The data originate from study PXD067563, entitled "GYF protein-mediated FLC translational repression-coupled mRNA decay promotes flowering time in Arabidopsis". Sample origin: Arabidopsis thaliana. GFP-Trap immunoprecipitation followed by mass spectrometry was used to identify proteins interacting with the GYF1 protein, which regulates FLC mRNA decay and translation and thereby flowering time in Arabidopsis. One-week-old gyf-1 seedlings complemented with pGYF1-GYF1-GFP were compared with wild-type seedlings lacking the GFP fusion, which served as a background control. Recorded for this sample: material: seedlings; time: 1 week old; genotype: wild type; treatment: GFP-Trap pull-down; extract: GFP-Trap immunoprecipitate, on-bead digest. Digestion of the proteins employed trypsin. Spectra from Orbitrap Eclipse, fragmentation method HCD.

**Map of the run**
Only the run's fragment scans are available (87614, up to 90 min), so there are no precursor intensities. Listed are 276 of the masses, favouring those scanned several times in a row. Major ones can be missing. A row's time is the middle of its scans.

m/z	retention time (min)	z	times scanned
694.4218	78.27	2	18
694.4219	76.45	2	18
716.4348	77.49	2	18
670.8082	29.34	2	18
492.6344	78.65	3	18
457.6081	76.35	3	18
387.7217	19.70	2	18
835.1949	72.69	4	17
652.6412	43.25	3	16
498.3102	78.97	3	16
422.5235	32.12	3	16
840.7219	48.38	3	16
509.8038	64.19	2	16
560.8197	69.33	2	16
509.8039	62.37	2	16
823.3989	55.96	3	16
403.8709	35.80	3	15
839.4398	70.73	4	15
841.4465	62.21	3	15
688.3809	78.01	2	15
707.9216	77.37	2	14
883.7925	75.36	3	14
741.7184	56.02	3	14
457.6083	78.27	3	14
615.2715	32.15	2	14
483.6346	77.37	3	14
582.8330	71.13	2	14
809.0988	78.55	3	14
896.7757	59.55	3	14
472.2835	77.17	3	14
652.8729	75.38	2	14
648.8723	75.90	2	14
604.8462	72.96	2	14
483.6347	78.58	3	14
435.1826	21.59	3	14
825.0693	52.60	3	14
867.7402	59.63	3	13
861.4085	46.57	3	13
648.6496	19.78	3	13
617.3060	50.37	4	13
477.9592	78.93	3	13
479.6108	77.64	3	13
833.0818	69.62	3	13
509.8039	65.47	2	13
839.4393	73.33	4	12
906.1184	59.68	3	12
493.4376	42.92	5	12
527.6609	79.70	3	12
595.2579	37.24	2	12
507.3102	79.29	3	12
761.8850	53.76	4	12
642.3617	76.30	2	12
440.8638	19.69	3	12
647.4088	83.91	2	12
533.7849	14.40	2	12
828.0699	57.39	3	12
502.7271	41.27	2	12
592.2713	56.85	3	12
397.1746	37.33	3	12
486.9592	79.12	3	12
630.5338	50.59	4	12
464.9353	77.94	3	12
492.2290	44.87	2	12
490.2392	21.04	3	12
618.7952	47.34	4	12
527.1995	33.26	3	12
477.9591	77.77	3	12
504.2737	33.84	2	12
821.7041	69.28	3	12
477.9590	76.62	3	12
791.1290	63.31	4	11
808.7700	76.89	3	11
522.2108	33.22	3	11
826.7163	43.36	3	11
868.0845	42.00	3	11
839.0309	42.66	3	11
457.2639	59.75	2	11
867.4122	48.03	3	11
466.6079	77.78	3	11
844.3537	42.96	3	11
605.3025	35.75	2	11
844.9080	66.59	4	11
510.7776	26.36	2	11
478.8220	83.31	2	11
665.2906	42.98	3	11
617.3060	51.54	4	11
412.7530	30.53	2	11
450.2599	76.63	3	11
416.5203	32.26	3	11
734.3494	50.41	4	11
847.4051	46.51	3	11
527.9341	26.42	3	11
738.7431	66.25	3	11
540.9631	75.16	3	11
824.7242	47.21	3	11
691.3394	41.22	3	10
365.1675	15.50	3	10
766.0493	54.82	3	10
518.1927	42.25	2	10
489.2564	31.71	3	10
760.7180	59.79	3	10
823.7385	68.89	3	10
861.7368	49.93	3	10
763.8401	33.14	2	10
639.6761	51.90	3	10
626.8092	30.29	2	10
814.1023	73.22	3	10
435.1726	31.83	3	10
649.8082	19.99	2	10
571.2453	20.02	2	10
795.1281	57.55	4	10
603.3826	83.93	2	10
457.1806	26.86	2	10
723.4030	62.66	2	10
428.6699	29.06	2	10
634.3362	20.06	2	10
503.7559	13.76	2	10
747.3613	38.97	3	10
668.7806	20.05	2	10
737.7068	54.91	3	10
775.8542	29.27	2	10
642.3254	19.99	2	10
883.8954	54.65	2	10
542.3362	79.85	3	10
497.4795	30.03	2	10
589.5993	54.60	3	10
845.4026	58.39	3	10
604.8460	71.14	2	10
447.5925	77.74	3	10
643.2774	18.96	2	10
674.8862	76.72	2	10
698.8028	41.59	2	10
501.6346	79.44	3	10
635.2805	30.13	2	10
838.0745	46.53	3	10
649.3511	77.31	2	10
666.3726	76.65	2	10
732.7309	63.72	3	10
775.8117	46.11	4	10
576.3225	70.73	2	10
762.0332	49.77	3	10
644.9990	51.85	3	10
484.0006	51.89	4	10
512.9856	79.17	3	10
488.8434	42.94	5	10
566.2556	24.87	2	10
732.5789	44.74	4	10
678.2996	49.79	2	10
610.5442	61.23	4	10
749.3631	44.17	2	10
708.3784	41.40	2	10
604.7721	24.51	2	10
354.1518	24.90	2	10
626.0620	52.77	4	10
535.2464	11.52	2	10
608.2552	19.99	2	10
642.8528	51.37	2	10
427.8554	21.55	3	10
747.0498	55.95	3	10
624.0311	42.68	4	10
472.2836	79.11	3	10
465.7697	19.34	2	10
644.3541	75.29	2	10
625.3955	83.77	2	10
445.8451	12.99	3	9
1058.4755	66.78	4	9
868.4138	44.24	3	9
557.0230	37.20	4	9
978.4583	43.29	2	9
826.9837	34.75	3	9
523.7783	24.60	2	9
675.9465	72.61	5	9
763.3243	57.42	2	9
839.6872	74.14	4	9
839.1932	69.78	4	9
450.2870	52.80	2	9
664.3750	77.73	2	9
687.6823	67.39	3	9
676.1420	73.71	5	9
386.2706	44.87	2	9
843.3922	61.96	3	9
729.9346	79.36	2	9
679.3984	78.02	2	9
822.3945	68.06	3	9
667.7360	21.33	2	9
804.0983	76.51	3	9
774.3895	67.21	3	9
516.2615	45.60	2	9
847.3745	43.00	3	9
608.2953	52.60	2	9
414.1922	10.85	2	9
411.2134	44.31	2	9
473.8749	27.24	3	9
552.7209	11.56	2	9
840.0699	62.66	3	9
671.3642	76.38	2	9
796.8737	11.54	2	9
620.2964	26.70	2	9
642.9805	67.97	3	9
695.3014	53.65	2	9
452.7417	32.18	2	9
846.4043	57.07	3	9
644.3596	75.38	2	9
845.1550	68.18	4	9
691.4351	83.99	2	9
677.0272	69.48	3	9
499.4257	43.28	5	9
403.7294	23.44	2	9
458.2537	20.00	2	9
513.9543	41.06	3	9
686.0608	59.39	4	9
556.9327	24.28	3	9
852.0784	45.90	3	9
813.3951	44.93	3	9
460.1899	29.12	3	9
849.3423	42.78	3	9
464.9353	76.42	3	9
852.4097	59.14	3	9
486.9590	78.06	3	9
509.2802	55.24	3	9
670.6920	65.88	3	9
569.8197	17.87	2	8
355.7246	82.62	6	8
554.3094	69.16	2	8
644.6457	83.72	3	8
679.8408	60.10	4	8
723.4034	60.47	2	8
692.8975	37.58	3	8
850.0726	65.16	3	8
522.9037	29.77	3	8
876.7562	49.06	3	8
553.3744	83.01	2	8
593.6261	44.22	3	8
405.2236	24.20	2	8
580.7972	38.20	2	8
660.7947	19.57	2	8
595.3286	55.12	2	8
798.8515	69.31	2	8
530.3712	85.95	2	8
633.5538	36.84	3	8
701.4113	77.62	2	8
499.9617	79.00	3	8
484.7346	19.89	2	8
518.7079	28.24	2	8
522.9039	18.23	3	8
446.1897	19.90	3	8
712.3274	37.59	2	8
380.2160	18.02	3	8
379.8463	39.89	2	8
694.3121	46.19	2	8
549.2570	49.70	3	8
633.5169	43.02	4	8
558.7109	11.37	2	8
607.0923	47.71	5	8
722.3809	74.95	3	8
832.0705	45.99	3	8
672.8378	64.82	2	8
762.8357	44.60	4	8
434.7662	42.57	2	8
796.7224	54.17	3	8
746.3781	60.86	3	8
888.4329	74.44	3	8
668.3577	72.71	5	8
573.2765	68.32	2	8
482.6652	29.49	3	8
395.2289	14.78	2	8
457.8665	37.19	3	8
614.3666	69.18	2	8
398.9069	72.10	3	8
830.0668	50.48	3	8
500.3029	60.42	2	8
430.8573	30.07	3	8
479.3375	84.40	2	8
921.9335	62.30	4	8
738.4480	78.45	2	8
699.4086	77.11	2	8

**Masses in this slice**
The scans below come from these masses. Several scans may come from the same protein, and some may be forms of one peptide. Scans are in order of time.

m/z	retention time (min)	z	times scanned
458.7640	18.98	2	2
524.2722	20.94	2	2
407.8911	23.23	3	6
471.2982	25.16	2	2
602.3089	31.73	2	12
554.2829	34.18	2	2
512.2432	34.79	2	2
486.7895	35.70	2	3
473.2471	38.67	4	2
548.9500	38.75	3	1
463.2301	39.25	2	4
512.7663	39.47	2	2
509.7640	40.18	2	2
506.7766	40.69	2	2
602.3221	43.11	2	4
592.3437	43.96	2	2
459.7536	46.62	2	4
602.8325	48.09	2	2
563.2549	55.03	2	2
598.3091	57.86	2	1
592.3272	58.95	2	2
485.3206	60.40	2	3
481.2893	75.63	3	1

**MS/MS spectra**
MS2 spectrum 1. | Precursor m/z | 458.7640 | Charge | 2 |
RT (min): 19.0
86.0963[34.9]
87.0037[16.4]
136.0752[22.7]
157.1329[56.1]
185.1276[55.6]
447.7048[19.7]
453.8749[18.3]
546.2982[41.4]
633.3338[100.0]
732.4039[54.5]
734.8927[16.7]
Matched peaks: 633.3338: y(6), 157.1329: a(2), 185.1276: b(2), 732.4039: y(7), 546.2982: y(5), 86.0963: immonium L/I
Top hit: ALVSGVSQR
Posterior probability: 90%

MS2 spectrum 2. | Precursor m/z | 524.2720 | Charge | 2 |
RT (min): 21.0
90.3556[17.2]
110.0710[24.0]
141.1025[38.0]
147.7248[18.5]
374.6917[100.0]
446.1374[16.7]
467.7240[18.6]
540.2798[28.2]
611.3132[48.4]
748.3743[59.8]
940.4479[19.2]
Matched peaks: 374.6917: y(6)(2+), 748.3743: y(6), 611.3132: y(5), 540.2798: y(4), 110.0710: immonium H, 467.7240: y(7)(2+)
Top hit: IWHATTYR
Posterior probability: 99%

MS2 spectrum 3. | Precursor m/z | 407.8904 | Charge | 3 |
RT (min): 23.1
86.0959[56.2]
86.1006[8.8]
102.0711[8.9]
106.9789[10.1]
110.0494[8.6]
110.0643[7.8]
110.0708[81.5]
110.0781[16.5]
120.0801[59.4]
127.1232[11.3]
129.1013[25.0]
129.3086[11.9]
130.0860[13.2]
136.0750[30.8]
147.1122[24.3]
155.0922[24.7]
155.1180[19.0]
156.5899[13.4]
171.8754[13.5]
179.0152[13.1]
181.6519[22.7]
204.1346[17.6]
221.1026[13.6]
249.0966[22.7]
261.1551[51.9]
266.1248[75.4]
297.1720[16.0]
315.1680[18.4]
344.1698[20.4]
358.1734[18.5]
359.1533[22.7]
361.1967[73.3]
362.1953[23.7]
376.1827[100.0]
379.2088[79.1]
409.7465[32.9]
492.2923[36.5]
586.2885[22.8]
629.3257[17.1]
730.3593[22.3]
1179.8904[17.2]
Matched peaks: 110.0708: immonium H, 379.2088: b(3), 266.1248: b(2), 361.1967: b(3)-18, 86.0959: immonium L/I, 261.1551: y(3), 492.2923: b(4), 129.1013: y(1)-18, 147.1122: y(1), 249.0966: b(2)-17, 358.1734: y(4), 315.1680: y(7)(2+), 204.1346: y(2), 629.3257: y(7), 297.1720: b(5)(2+), 130.0860: y(1)-17
Top hit: HQLITATVN(-17.03)GGK
Posterior probability: 75%

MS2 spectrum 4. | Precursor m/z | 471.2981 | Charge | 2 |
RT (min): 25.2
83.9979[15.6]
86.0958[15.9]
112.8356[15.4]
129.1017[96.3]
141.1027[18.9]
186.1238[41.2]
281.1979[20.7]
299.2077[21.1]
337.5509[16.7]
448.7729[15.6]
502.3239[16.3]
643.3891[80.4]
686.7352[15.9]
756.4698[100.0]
Matched peaks: 756.4698: y(6), 643.3891: y(5), 186.1238: b(2), 299.2077: b(3), 281.1979: b(3)-18, 86.0958: immonium L/I
Top hit: KGLKPDKR
Posterior probability: 45%
Alternative assignments: GKLNGIALR, probability 20%
More than one peptide fits the precursor and some of the fragments.

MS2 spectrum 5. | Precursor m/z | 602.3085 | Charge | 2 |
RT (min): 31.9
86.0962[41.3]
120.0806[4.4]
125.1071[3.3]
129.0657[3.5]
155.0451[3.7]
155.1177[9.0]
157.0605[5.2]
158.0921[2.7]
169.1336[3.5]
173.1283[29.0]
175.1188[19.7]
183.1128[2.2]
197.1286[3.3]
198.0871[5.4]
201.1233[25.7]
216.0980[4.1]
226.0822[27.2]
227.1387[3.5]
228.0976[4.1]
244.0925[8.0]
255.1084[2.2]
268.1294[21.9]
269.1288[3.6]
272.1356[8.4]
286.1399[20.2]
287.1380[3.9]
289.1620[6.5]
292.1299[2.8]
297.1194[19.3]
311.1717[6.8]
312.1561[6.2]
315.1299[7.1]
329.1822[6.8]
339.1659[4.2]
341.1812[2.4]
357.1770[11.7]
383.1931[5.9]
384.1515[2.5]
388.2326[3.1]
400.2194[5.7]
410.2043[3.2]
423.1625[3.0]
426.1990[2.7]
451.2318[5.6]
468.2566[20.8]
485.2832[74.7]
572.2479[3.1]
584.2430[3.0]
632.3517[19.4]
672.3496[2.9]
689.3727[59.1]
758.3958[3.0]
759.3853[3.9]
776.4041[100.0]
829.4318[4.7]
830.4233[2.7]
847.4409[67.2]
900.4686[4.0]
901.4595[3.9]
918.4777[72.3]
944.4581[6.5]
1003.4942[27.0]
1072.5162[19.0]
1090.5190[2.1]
Matched peaks: none made
Top hit: no peptide assigned

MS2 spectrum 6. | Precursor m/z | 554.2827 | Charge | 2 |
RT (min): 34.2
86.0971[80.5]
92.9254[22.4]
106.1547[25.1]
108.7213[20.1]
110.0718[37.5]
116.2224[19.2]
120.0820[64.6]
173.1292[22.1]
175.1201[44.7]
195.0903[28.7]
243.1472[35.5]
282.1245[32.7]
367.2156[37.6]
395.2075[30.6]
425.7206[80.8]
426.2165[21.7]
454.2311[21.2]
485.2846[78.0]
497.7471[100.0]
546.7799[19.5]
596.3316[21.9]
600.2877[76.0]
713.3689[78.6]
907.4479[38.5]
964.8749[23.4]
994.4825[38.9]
Matched peaks: 497.7471: y(8)(2+), 425.7206: y(6)(2+), 86.0971: immonium L/I, 713.3689: y(5), 600.2877: y(4), 120.0820: immonium F, 175.1201: y(1), 994.4825: y(8), 907.4479: y(7), 367.2156: a(4), 110.0718: immonium H, 282.1245: int(SGH), 395.2075: b(4), 195.0903: int(GH), 173.1292: a(2), 454.2311: y(7)(2+)
Top hit: ISGHLDFYR
Posterior probability: 99%

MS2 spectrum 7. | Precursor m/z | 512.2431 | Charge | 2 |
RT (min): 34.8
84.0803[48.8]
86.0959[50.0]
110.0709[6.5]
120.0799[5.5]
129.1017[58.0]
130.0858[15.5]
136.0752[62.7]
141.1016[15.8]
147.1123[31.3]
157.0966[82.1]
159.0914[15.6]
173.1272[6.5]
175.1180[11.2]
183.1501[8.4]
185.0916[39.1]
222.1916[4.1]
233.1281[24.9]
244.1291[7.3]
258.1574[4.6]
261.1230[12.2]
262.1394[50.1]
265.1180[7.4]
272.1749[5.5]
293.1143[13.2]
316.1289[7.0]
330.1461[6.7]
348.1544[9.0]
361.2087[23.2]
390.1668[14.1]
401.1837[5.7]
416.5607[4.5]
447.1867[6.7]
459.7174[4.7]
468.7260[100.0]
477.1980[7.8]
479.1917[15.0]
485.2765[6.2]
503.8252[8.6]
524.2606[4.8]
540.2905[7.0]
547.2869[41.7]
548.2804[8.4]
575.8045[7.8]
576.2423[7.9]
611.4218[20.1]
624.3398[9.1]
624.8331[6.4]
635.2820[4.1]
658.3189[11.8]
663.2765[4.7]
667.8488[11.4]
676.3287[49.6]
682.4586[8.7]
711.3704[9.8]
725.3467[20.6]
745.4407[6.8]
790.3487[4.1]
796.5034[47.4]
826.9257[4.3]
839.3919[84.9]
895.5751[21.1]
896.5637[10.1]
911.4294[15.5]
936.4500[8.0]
Matched peaks: 468.7260: y(7)(2+), 839.3919: y(6), 157.0966: a(2), 136.0752: immonium Y, 129.1017: y(1)-18, 262.1394: y(2), 676.3287: y(5), 84.0803: immonium K-17, 547.2869: y(4), 185.0916: b(2), 147.1123: y(1), 233.1281: int(PY-28), 361.2087: y(3), 159.0914: immonium W, 130.0858: y(1)-17, 479.1917: int(YEW), 390.1668: int(PYE), 293.1143: int(YE), 261.1230: int(PY), 658.3189: y(5)-18, 348.1544: b(3), 936.4500: y(7), 576.2423: int(PYEW), 477.1980: b(4), 265.1180: int(YE-28), 244.1291: y(2)-18, 316.1289: int(EW), 330.1461: b(3)-18, 401.1837: int(WVD), 663.2765: b(5), 459.7174: y(7)-18(2+), 635.2820: a(5)
Top hit: SPYEWVDK
Posterior probability: 99%

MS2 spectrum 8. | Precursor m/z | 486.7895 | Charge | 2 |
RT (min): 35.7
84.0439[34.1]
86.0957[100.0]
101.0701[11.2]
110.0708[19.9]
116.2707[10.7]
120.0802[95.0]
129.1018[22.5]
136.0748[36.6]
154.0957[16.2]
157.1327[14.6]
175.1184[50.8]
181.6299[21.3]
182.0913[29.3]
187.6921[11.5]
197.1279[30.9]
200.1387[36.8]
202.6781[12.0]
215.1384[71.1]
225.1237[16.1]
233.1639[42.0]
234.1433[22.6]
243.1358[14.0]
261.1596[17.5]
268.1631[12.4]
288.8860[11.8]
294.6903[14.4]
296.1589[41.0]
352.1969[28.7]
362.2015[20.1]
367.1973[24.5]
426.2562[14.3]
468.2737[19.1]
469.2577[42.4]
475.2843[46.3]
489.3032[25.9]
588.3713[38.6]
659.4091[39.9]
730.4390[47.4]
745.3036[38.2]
Matched peaks: 86.0957: immonium L/I, 215.1384: a(2), 730.4390: y(7), 475.2843: y(4), 296.1589: b(3)-18, 659.4091: y(6), 588.3713: y(5), 84.0439: immonium E-18, 367.1973: b(4)-18, 234.1433: y(2), 129.1018: y(1)-18, 362.2015: y(3), 225.1237: b(2)-18, 294.6903: y(5)(2+), 243.1358: b(2), 101.0701: immonium Q
Top hit: ELAAIIQSK
Posterior probability: 99%

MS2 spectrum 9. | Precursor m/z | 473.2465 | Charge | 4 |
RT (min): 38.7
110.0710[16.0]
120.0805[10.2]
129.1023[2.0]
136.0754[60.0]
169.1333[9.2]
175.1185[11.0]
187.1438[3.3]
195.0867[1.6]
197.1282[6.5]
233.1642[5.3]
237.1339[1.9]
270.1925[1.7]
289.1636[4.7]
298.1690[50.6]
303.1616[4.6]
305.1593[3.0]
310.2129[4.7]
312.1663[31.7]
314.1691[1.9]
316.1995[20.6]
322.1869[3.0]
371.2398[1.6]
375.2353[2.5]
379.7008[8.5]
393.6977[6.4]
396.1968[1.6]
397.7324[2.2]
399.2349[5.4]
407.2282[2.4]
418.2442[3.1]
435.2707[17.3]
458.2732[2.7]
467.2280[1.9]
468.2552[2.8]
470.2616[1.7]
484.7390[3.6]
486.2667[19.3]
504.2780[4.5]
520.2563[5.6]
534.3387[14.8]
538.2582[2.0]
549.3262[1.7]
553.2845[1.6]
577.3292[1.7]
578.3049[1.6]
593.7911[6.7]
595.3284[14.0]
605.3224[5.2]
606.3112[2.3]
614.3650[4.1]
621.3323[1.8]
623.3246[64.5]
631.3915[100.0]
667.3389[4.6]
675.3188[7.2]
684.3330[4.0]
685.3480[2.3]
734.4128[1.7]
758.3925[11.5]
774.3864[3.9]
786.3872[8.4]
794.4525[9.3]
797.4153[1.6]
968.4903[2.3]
Matched peaks: 136.0754: immonium Y, 110.0710: immonium H, 175.1185: y(1), 120.0805: immonium F, 675.3188: y(5), 593.7911: y(10)(2+), 520.2563: y(9)(2+), 605.3224: b(5), 774.3864: y(6), 484.7390: y(8)(2+), 538.2582: y(4), 314.1691: int(VDV), 467.2280: y(3), 577.3292: a(5), 396.1968: y(10)(3+)
Top hit: YKVDVVFAGHVHAYER
Posterior probability: 99%
Likely also present: RLESHYPVLFR [z=3] - 270.1925: b(2), 322.1869: y(2), 399.2349: b(3), 435.2707: y(3), 486.2667: b(4), 534.3387: y(4), 623.3246: b(5), 631.3915: y(5), 786.3872: b(6), 794.4525: y(6)

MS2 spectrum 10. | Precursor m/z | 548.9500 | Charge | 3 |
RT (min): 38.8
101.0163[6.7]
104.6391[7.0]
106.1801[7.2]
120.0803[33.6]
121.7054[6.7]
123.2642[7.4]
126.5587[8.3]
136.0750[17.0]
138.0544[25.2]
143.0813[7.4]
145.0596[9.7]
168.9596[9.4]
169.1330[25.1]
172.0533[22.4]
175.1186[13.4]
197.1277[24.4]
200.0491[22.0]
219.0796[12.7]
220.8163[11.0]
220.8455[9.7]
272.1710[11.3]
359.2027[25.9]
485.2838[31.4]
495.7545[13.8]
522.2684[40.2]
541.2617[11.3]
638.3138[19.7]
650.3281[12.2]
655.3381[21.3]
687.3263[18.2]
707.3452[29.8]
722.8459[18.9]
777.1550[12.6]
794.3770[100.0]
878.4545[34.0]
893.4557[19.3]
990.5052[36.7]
Matched peaks: 794.3770: y(7), 522.2684: y(4), 990.5052: y(9), 707.3452: y(6), 359.2027: y(3), 169.1330: int(PV-28), 197.1277: int(PV), 655.3381: b(7), 638.3138: b(7)-17, 893.4557: y(8), 136.0750: immonium Y, 495.7545: y(9)(2+), 175.1186: y(1), 650.3281: y(5), 272.1710: y(2), 145.0596: int(SG), 143.0813: b(2)
Top hit: AAVEGNLPVSGQYSPR
Posterior probability: 99%

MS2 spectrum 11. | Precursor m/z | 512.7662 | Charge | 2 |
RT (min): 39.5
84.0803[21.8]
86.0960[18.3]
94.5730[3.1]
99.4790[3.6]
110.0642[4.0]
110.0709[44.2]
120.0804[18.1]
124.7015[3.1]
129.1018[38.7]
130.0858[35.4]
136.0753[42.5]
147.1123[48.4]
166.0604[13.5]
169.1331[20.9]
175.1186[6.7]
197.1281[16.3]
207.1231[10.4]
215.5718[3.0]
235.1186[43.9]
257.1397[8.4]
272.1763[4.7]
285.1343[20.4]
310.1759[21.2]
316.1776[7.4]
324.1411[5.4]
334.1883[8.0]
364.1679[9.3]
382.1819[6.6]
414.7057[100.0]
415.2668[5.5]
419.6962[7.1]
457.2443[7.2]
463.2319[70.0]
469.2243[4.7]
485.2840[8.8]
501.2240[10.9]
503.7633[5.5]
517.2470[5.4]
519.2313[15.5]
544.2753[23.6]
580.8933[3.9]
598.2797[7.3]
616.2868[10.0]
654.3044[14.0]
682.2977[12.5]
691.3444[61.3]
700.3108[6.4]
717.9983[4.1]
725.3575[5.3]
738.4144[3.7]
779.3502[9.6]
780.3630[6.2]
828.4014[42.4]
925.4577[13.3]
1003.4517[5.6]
Matched peaks: 414.7057: y(6)(2+), 463.2319: y(7)(2+), 691.3444: y(5), 147.1123: y(1), 110.0709: immonium H, 235.1186: int(PH), 136.0753: immonium Y, 828.4014: y(6), 129.1018: y(1)-18, 130.0858: y(1)-17, 544.2753: y(4), 84.0803: immonium K-17, 310.1759: y(2), 169.1331: a(2), 285.1343: int(HF), 120.0804: immonium F, 197.1281: b(2), 519.2313: int(HFSF), 925.4577: y(7), 207.1231: int(PH-28), 616.2868: int(PHFSF), 779.3502: int(PHFSFY), 257.1397: int(HF-28), 334.1883: b(3), 316.1776: b(3)-18, 457.2443: y(3), 503.7633: parent-18(2+)
Top hit: VPHFSFYK
Posterior probability: 99%

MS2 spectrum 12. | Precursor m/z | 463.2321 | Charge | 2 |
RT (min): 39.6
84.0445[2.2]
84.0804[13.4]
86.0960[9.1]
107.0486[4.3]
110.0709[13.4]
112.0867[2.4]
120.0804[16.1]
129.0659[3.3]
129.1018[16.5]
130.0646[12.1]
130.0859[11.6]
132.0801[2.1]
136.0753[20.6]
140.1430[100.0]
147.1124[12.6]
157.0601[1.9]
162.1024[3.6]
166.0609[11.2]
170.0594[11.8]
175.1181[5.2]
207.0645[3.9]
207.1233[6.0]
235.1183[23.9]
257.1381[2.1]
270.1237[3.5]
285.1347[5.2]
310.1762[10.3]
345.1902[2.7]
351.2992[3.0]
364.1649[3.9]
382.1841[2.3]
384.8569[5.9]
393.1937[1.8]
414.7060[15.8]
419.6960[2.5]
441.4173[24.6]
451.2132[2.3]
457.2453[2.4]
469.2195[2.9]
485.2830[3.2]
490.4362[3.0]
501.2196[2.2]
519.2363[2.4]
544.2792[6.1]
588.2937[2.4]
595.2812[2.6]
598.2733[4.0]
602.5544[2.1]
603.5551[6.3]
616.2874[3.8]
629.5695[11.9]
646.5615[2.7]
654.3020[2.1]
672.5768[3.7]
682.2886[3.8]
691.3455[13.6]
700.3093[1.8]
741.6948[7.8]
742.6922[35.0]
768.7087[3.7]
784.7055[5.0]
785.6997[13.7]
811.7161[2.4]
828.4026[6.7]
Compared with scan 11, the neutral mass is about 99.07 Da lighter. Recurring here: that scan's y(1), y(2), y(3), y(4), y(5), y(6) and y(6)(2+). Moved by the same mass: scan 11's b(3) to 235.1183 (b(2) here).
Matched peaks: 235.1183: b(2), 136.0753: immonium Y, 129.1018: y(1)-18, 120.0804: immonium F, 414.7060: y(6)(2+), 691.3455: y(5), 84.0804: immonium K-17, 110.0709: immonium H, 147.1124: y(1), 130.0859: y(1)-17, 310.1762: y(2), 828.4026: y(6), 544.2792: y(4), 207.1233: a(2), 598.2733: b(5)-18, 616.2874: b(5), 469.2195: b(4), 519.2363: int(HFSF), 588.2937: a(5), 457.2453: y(3), 382.1841: b(3), 451.2132: b(4)-18
Top hit: PHFSFYK
Posterior probability: 99%

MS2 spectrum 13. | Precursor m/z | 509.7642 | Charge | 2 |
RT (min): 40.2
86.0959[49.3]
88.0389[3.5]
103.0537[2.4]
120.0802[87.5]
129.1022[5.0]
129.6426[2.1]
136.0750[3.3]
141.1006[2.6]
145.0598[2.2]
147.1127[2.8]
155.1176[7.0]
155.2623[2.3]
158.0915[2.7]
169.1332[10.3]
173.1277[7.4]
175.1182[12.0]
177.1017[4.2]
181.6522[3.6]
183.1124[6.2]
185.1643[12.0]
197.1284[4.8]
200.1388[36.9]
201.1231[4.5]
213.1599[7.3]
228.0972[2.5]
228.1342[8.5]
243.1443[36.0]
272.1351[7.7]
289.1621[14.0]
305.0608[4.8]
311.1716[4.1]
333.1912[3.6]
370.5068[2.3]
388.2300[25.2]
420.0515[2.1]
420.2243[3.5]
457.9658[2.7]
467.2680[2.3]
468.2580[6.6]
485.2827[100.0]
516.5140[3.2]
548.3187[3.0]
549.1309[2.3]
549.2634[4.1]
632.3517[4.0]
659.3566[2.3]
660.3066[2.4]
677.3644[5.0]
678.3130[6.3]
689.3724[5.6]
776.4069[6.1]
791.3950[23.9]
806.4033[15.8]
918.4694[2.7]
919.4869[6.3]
Matched peaks: 86.0959: immonium L/I, 200.1388: a(2), 791.3950: y(6), 228.1342: b(2), 678.3130: y(5), 129.1022: y(1)-18, 549.2634: y(4), 333.1912: y(2), 420.2243: y(3), 147.1127: y(1), 660.3066: y(5)-18
Top hit: NIIEESWK
Posterior probability: 99%

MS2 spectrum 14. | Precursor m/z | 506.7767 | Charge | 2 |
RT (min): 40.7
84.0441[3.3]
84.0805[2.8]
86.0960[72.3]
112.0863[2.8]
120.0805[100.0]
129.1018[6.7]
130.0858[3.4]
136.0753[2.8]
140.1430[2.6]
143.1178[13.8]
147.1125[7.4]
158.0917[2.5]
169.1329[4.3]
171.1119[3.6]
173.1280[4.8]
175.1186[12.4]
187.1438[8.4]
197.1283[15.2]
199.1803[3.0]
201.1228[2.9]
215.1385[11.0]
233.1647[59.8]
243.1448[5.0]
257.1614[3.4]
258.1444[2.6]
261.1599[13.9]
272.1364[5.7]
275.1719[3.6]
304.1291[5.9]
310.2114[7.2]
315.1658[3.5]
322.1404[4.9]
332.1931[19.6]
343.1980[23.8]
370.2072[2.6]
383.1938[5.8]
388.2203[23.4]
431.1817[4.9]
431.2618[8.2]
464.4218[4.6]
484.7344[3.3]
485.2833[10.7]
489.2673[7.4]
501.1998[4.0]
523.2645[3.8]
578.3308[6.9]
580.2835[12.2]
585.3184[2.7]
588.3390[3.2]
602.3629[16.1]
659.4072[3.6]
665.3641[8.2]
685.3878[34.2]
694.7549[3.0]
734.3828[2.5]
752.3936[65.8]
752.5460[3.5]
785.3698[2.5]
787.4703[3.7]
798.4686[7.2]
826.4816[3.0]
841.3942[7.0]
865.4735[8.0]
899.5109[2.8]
Matched peaks: 120.0805: immonium F, 86.0960: immonium L/I, 752.3936: y(7), 233.1647: a(2), 332.1931: y(3), 261.1599: b(2), 431.2618: y(4), 665.3641: y(6), 865.4735: y(8), 147.1125: y(1), 578.3308: y(5), 129.1018: y(1)-18, 304.1291: int(SSF-18), 322.1404: int(SSF), 173.1280: int(LS-28), 275.1719: y(2), 315.1658: y(3)-17, 257.1614: y(2)-18, 130.0858: y(1)-17, 84.0441: immonium Q-17, 201.1228: int(LS), 84.0805: immonium K-17, 258.1444: y(2)-17, 734.3828: y(7)-18
Top hit: FLSSFVGQK
Posterior probability: 99%
Likely also present: LTLPVTPGSK [z=2] - 215.1385: b(2), 388.2203: y(4), 489.2673: y(5), 588.3390: y(6), 685.3878: y(7), 798.4686: y(8)

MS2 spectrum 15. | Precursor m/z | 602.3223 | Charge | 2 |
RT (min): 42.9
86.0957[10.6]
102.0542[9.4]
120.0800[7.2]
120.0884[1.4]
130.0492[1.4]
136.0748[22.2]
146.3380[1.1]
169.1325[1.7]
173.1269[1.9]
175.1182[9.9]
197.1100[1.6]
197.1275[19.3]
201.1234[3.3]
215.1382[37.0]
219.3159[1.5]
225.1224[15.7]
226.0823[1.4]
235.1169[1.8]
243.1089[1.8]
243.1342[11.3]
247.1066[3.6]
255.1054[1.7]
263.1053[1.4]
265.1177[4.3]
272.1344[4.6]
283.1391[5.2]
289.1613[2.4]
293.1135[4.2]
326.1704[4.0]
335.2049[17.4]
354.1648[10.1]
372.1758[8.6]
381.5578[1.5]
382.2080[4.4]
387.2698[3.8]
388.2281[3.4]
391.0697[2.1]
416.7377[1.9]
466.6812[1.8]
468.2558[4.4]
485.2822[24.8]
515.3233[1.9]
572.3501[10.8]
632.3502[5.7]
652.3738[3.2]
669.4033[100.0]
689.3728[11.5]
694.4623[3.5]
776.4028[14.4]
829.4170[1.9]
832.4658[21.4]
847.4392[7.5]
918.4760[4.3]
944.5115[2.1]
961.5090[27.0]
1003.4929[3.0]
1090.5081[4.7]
Matched peaks: 669.4033: y(6), 215.1382: a(2), 961.5090: y(8), 136.0748: immonium Y, 832.4658: y(7), 335.2049: y(6)(2+), 225.1224: b(2)-18, 243.1342: b(2), 572.3501: y(5), 86.0957: immonium L/I, 354.1648: b(3)-18, 175.1182: y(1), 102.0542: a(1), 372.1758: b(3), 283.1391: int(PGQ), 382.2080: int(PGQV), 265.1177: int(EY-28), 293.1135: int(EY), 387.2698: y(3), 652.3738: y(6)-17, 416.7377: y(7)(2+)
Top hit: EIEYPGQVLR
Posterior probability: 99%

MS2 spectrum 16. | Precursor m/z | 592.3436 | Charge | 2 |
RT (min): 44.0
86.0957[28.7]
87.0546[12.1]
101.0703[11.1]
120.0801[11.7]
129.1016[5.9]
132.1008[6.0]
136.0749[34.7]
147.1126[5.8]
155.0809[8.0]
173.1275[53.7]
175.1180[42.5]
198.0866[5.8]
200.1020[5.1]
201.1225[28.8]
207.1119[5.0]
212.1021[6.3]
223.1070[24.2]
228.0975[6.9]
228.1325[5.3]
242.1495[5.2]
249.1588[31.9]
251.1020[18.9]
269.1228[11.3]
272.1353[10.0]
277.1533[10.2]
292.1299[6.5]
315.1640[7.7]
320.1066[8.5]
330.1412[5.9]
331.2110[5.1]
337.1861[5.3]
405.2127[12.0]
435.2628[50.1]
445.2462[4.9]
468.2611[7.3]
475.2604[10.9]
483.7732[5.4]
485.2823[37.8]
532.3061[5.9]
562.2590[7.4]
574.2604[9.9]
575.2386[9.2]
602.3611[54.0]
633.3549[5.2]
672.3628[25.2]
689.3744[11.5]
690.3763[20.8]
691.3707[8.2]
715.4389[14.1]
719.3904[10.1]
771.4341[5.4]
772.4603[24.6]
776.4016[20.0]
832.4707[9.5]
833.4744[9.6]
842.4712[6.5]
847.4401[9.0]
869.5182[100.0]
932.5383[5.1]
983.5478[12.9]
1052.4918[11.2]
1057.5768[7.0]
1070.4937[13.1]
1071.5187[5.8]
Matched peaks: 869.5182: y(9), 602.3611: y(6), 173.1275: a(2), 435.2628: y(9)(2+), 175.1180: y(1), 201.1225: b(2), 86.0957: immonium L/I, 772.4603: y(8), 715.4389: y(7), 983.5478: y(10), 87.0546: immonium N, 269.1228: int(NPG), 155.0809: int(PG), 315.1640: b(3), 212.1021: int(NP), 483.7732: y(10)-17(2+), 228.1325: int(LN), 331.2110: y(3)
Top hit: SLNPGIGTIGVR
Posterior probability: 99%

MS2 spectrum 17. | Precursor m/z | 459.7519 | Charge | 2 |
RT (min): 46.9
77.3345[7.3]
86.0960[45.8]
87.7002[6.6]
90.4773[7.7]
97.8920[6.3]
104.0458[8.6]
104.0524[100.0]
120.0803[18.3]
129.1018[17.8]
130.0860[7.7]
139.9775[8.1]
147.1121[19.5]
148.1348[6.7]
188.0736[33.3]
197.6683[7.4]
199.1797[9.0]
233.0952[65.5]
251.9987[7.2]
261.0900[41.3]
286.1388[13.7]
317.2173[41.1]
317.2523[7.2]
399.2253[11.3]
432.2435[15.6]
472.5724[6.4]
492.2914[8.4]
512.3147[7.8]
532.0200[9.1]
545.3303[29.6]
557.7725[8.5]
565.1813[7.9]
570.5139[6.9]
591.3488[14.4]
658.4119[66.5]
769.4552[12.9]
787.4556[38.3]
Matched peaks: 104.0524: immonium M, 658.4119: y(6), 233.0952: a(2), 86.0960: immonium L/I, 261.0900: b(2), 317.2173: y(3), 787.4556: y(7), 545.3303: y(5), 147.1121: y(1), 129.1018: y(1)-18, 432.2435: y(4), 286.1388: int(LDG), 399.2253: int(ILDG), 130.0860: y(1)-17
Top hit: MEILDGIK
Posterior probability: 99%

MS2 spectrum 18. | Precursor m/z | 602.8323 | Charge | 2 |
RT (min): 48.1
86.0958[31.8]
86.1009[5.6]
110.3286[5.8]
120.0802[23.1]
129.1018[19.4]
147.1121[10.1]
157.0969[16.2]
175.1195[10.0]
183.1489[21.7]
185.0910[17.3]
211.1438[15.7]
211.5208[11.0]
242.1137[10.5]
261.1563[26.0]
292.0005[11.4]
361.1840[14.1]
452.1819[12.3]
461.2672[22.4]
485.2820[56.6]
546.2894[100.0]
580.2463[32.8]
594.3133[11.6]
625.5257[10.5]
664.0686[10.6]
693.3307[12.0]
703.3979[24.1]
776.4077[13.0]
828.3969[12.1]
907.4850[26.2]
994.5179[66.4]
Matched peaks: 546.2894: y(10)(2+), 994.5179: y(9), 86.0958: immonium L/I, 907.4850: y(8), 261.1563: y(2), 703.3979: y(6), 120.0802: immonium F, 461.2672: y(4), 183.1489: a(2), 129.1018: y(1)-18, 185.0910: int(PS), 157.0969: int(PS-28), 211.1438: b(2), 594.3133: parent-17(2+), 242.1137: int(PSG), 147.1121: y(1)
Top hit: LPSGFLETVNK
Posterior probability: 99%

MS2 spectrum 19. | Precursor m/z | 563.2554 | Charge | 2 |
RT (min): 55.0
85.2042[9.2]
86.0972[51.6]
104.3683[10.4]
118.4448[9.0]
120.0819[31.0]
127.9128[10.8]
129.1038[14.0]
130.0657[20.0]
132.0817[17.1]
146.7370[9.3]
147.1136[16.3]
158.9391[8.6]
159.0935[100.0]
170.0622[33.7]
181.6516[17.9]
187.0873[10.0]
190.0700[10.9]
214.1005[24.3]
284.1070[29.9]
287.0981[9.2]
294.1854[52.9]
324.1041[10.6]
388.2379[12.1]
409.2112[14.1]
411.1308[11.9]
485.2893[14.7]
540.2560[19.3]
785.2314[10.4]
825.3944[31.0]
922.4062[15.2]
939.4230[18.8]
Matched peaks: 159.0935: immonium W, 294.1854: y(2), 86.0972: immonium L/I, 120.0819: immonium F, 825.3944: y(7), 284.1070: b(2)-17, 540.2560: y(4), 939.4230: y(8), 147.1136: y(1), 922.4062: y(8)-17, 409.2112: y(3), 129.1038: y(1)-18
Top hit: WNGDIMDFK
Posterior probability: 99%

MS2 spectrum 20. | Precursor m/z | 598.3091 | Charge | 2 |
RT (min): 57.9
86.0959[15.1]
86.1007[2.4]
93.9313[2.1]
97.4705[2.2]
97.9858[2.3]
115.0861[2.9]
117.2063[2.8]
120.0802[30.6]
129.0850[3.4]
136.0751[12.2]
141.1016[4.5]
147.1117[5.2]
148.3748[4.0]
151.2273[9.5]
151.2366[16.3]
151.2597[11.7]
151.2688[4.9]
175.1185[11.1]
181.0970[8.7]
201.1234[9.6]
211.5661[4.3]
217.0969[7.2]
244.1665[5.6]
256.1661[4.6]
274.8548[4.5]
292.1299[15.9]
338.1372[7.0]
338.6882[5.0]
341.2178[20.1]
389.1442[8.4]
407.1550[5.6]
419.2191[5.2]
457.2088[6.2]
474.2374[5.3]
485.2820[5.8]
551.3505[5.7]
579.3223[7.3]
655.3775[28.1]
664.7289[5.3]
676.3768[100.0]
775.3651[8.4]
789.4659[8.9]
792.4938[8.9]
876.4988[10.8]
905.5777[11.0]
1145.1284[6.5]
Matched peaks: 676.3768: y(6), 120.0802: immonium F, 292.1299: a(3), 86.0959: immonium L/I, 136.0751: immonium Y, 175.1185: y(1), 876.4988: y(8), 201.1234: int(SL), 789.4659: y(7), 389.1442: b(4)-18, 579.3223: y(5), 407.1550: b(4), 338.6882: y(6)(2+)
Top hit: GDFSLPGAYLR
Posterior probability: 99%

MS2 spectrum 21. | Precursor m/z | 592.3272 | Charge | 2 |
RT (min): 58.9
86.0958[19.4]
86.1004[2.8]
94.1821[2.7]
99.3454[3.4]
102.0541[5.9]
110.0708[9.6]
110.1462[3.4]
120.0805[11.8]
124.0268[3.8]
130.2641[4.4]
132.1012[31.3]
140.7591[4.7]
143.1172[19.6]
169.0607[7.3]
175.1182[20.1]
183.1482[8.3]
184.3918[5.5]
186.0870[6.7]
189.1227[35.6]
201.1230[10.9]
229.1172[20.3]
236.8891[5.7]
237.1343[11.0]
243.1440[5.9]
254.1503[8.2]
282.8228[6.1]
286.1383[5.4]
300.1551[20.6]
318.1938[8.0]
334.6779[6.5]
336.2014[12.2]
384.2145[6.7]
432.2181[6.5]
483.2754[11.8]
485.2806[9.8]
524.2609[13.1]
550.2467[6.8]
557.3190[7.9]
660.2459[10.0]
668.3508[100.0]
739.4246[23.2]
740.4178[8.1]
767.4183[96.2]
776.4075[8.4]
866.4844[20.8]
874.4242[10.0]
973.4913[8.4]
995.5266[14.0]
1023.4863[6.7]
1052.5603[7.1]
Matched peaks: 668.3508: b(6), 767.4183: b(7), 189.1227: y(2), 132.1012: y(1), 739.4246: a(7), 866.4844: b(8), 300.1551: y(3)-18, 229.1172: int(VE), 86.0958: immonium L/I, 995.5266: b(9), 336.2014: b(3), 120.0805: immonium F, 483.2754: b(4), 237.1343: b(2), 201.1230: int(VE-28), 110.0708: immonium H, 318.1938: b(3)-18, 1052.5603: b(10), 384.2145: b(7)(2+), 186.0870: int(GQ), 334.6779: b(6)(2+), 102.0541: immonium E, 286.1383: int(VEG)
Top hit: HVVFGQVVEGL
Posterior probability: 99%

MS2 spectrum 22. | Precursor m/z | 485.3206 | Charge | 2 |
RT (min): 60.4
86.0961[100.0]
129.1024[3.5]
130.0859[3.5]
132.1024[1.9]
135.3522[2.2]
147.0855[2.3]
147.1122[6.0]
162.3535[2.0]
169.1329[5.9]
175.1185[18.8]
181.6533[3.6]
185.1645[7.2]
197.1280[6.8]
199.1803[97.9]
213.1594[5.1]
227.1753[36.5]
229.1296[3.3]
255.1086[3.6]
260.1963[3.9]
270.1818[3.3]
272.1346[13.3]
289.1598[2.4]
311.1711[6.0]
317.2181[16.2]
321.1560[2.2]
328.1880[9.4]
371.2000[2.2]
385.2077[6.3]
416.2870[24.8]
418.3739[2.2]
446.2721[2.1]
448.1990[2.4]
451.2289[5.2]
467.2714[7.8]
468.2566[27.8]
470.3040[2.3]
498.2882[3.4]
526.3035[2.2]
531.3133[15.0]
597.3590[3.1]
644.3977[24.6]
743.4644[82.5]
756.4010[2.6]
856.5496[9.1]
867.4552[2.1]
Matched peaks: 86.0961: immonium L/I, 199.1803: a(2), 743.4644: y(7), 227.1753: b(2), 416.2870: y(4), 644.3977: y(6), 317.2181: y(3), 531.3133: y(5), 328.1880: int(VLD), 856.5496: y(8), 185.1645: int(IV-28), 385.2077: int(LDVG), 147.1122: y(1), 213.1594: int(IV), 260.1963: y(2), 129.1024: y(1)-18, 130.0859: y(1)-17, 270.1818: int(VGL)
Top hit: LIVLDVGLK
Posterior probability: 99%

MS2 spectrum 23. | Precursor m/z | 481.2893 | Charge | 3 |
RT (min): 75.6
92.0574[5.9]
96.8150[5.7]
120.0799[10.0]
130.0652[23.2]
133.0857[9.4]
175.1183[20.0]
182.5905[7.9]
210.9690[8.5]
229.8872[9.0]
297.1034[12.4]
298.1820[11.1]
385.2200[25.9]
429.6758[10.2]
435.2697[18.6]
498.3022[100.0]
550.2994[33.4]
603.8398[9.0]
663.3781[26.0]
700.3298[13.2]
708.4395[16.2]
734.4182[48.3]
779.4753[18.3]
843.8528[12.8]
Matched peaks: 498.3022: b(4), 734.4182: y(6), 550.2994: y(4), 663.3781: y(5), 385.2200: b(3), 175.1183: y(1), 435.2697: y(3), 779.4753: b(7), 708.4395: b(6), 298.1820: b(5)(2+), 120.0799: immonium F
Top hit: RIDLPIAIDFIR
Posterior probability: 99%

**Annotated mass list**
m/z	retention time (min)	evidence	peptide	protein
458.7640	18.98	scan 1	ALVSGVSQR	At5g27450
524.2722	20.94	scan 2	IWHATTYR	At1g52360 (or a close relative)
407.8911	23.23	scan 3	HQLITATVN(-17.03)GGK (uncertain)	PSBP1 (or a close relative), if the peptide is right
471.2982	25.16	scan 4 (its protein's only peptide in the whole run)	KGLKPDKR (only a guess)	At5g18390, if the peptide is right (rests on one peptide)
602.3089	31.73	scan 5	unknown	-
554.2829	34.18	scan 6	ISGHLDFYR	EMB2761
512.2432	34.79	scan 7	SPYEWVDK	CARA
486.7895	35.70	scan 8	ELAAIIQSK	At5g27450
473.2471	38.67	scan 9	YKVDVVFAGHVHAYER	PAP12 (or a close relative)
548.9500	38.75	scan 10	AAVEGNLPVSGQYSPR	PGD1
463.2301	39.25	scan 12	PHFSFYK	CDSP32
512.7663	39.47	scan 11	VPHFSFYK	CDSP32
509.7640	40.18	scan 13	NIIEESWK	EMB2761
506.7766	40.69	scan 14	FLSSFVGQK	F13K23.5
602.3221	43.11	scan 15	EIEYPGQVLR	PSBP1
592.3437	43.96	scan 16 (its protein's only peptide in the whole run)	SLNPGIGTIGVR	MUP24.1 (rests on one peptide)
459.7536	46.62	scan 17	MEILDGIK	EMB2761
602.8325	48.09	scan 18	LPSGFLETVNK	UGT74F2
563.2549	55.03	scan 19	WNGDIMDFK	ABCF1
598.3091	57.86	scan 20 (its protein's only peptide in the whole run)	GDFSLPGAYLR	DHS (rests on one peptide)
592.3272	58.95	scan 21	HVVFGQVVEGL	CYP19-1 (or a close relative)
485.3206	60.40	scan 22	LIVLDVGLK	CDSP32
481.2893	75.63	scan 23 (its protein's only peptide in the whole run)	RIDLPIAIDFIR	HGPT (rests on one peptide)

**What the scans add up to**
- Scans 1 and 8: 2 peptides of Mevalonate kinase (At5g27450, P46086). These scans cover residues 245-253 and 274-282 of its 378 residues.
- Scans 6, 13 and 17: 3 peptides of Threonine--tRNA ligase, chloroplastic/mitochondrial 2 (EMB2761, F4IFC5). These scans cover residues 167-174, 287-294 and 318-326 of its 650 residues.
- Scans 11, 12 and 22: 3 peptides of Thioredoxin-like protein CDSP32, chloroplastic (CDSP32, Q9SGS4). These scans cover residues 150-157 and 209-217 of its 302 residues.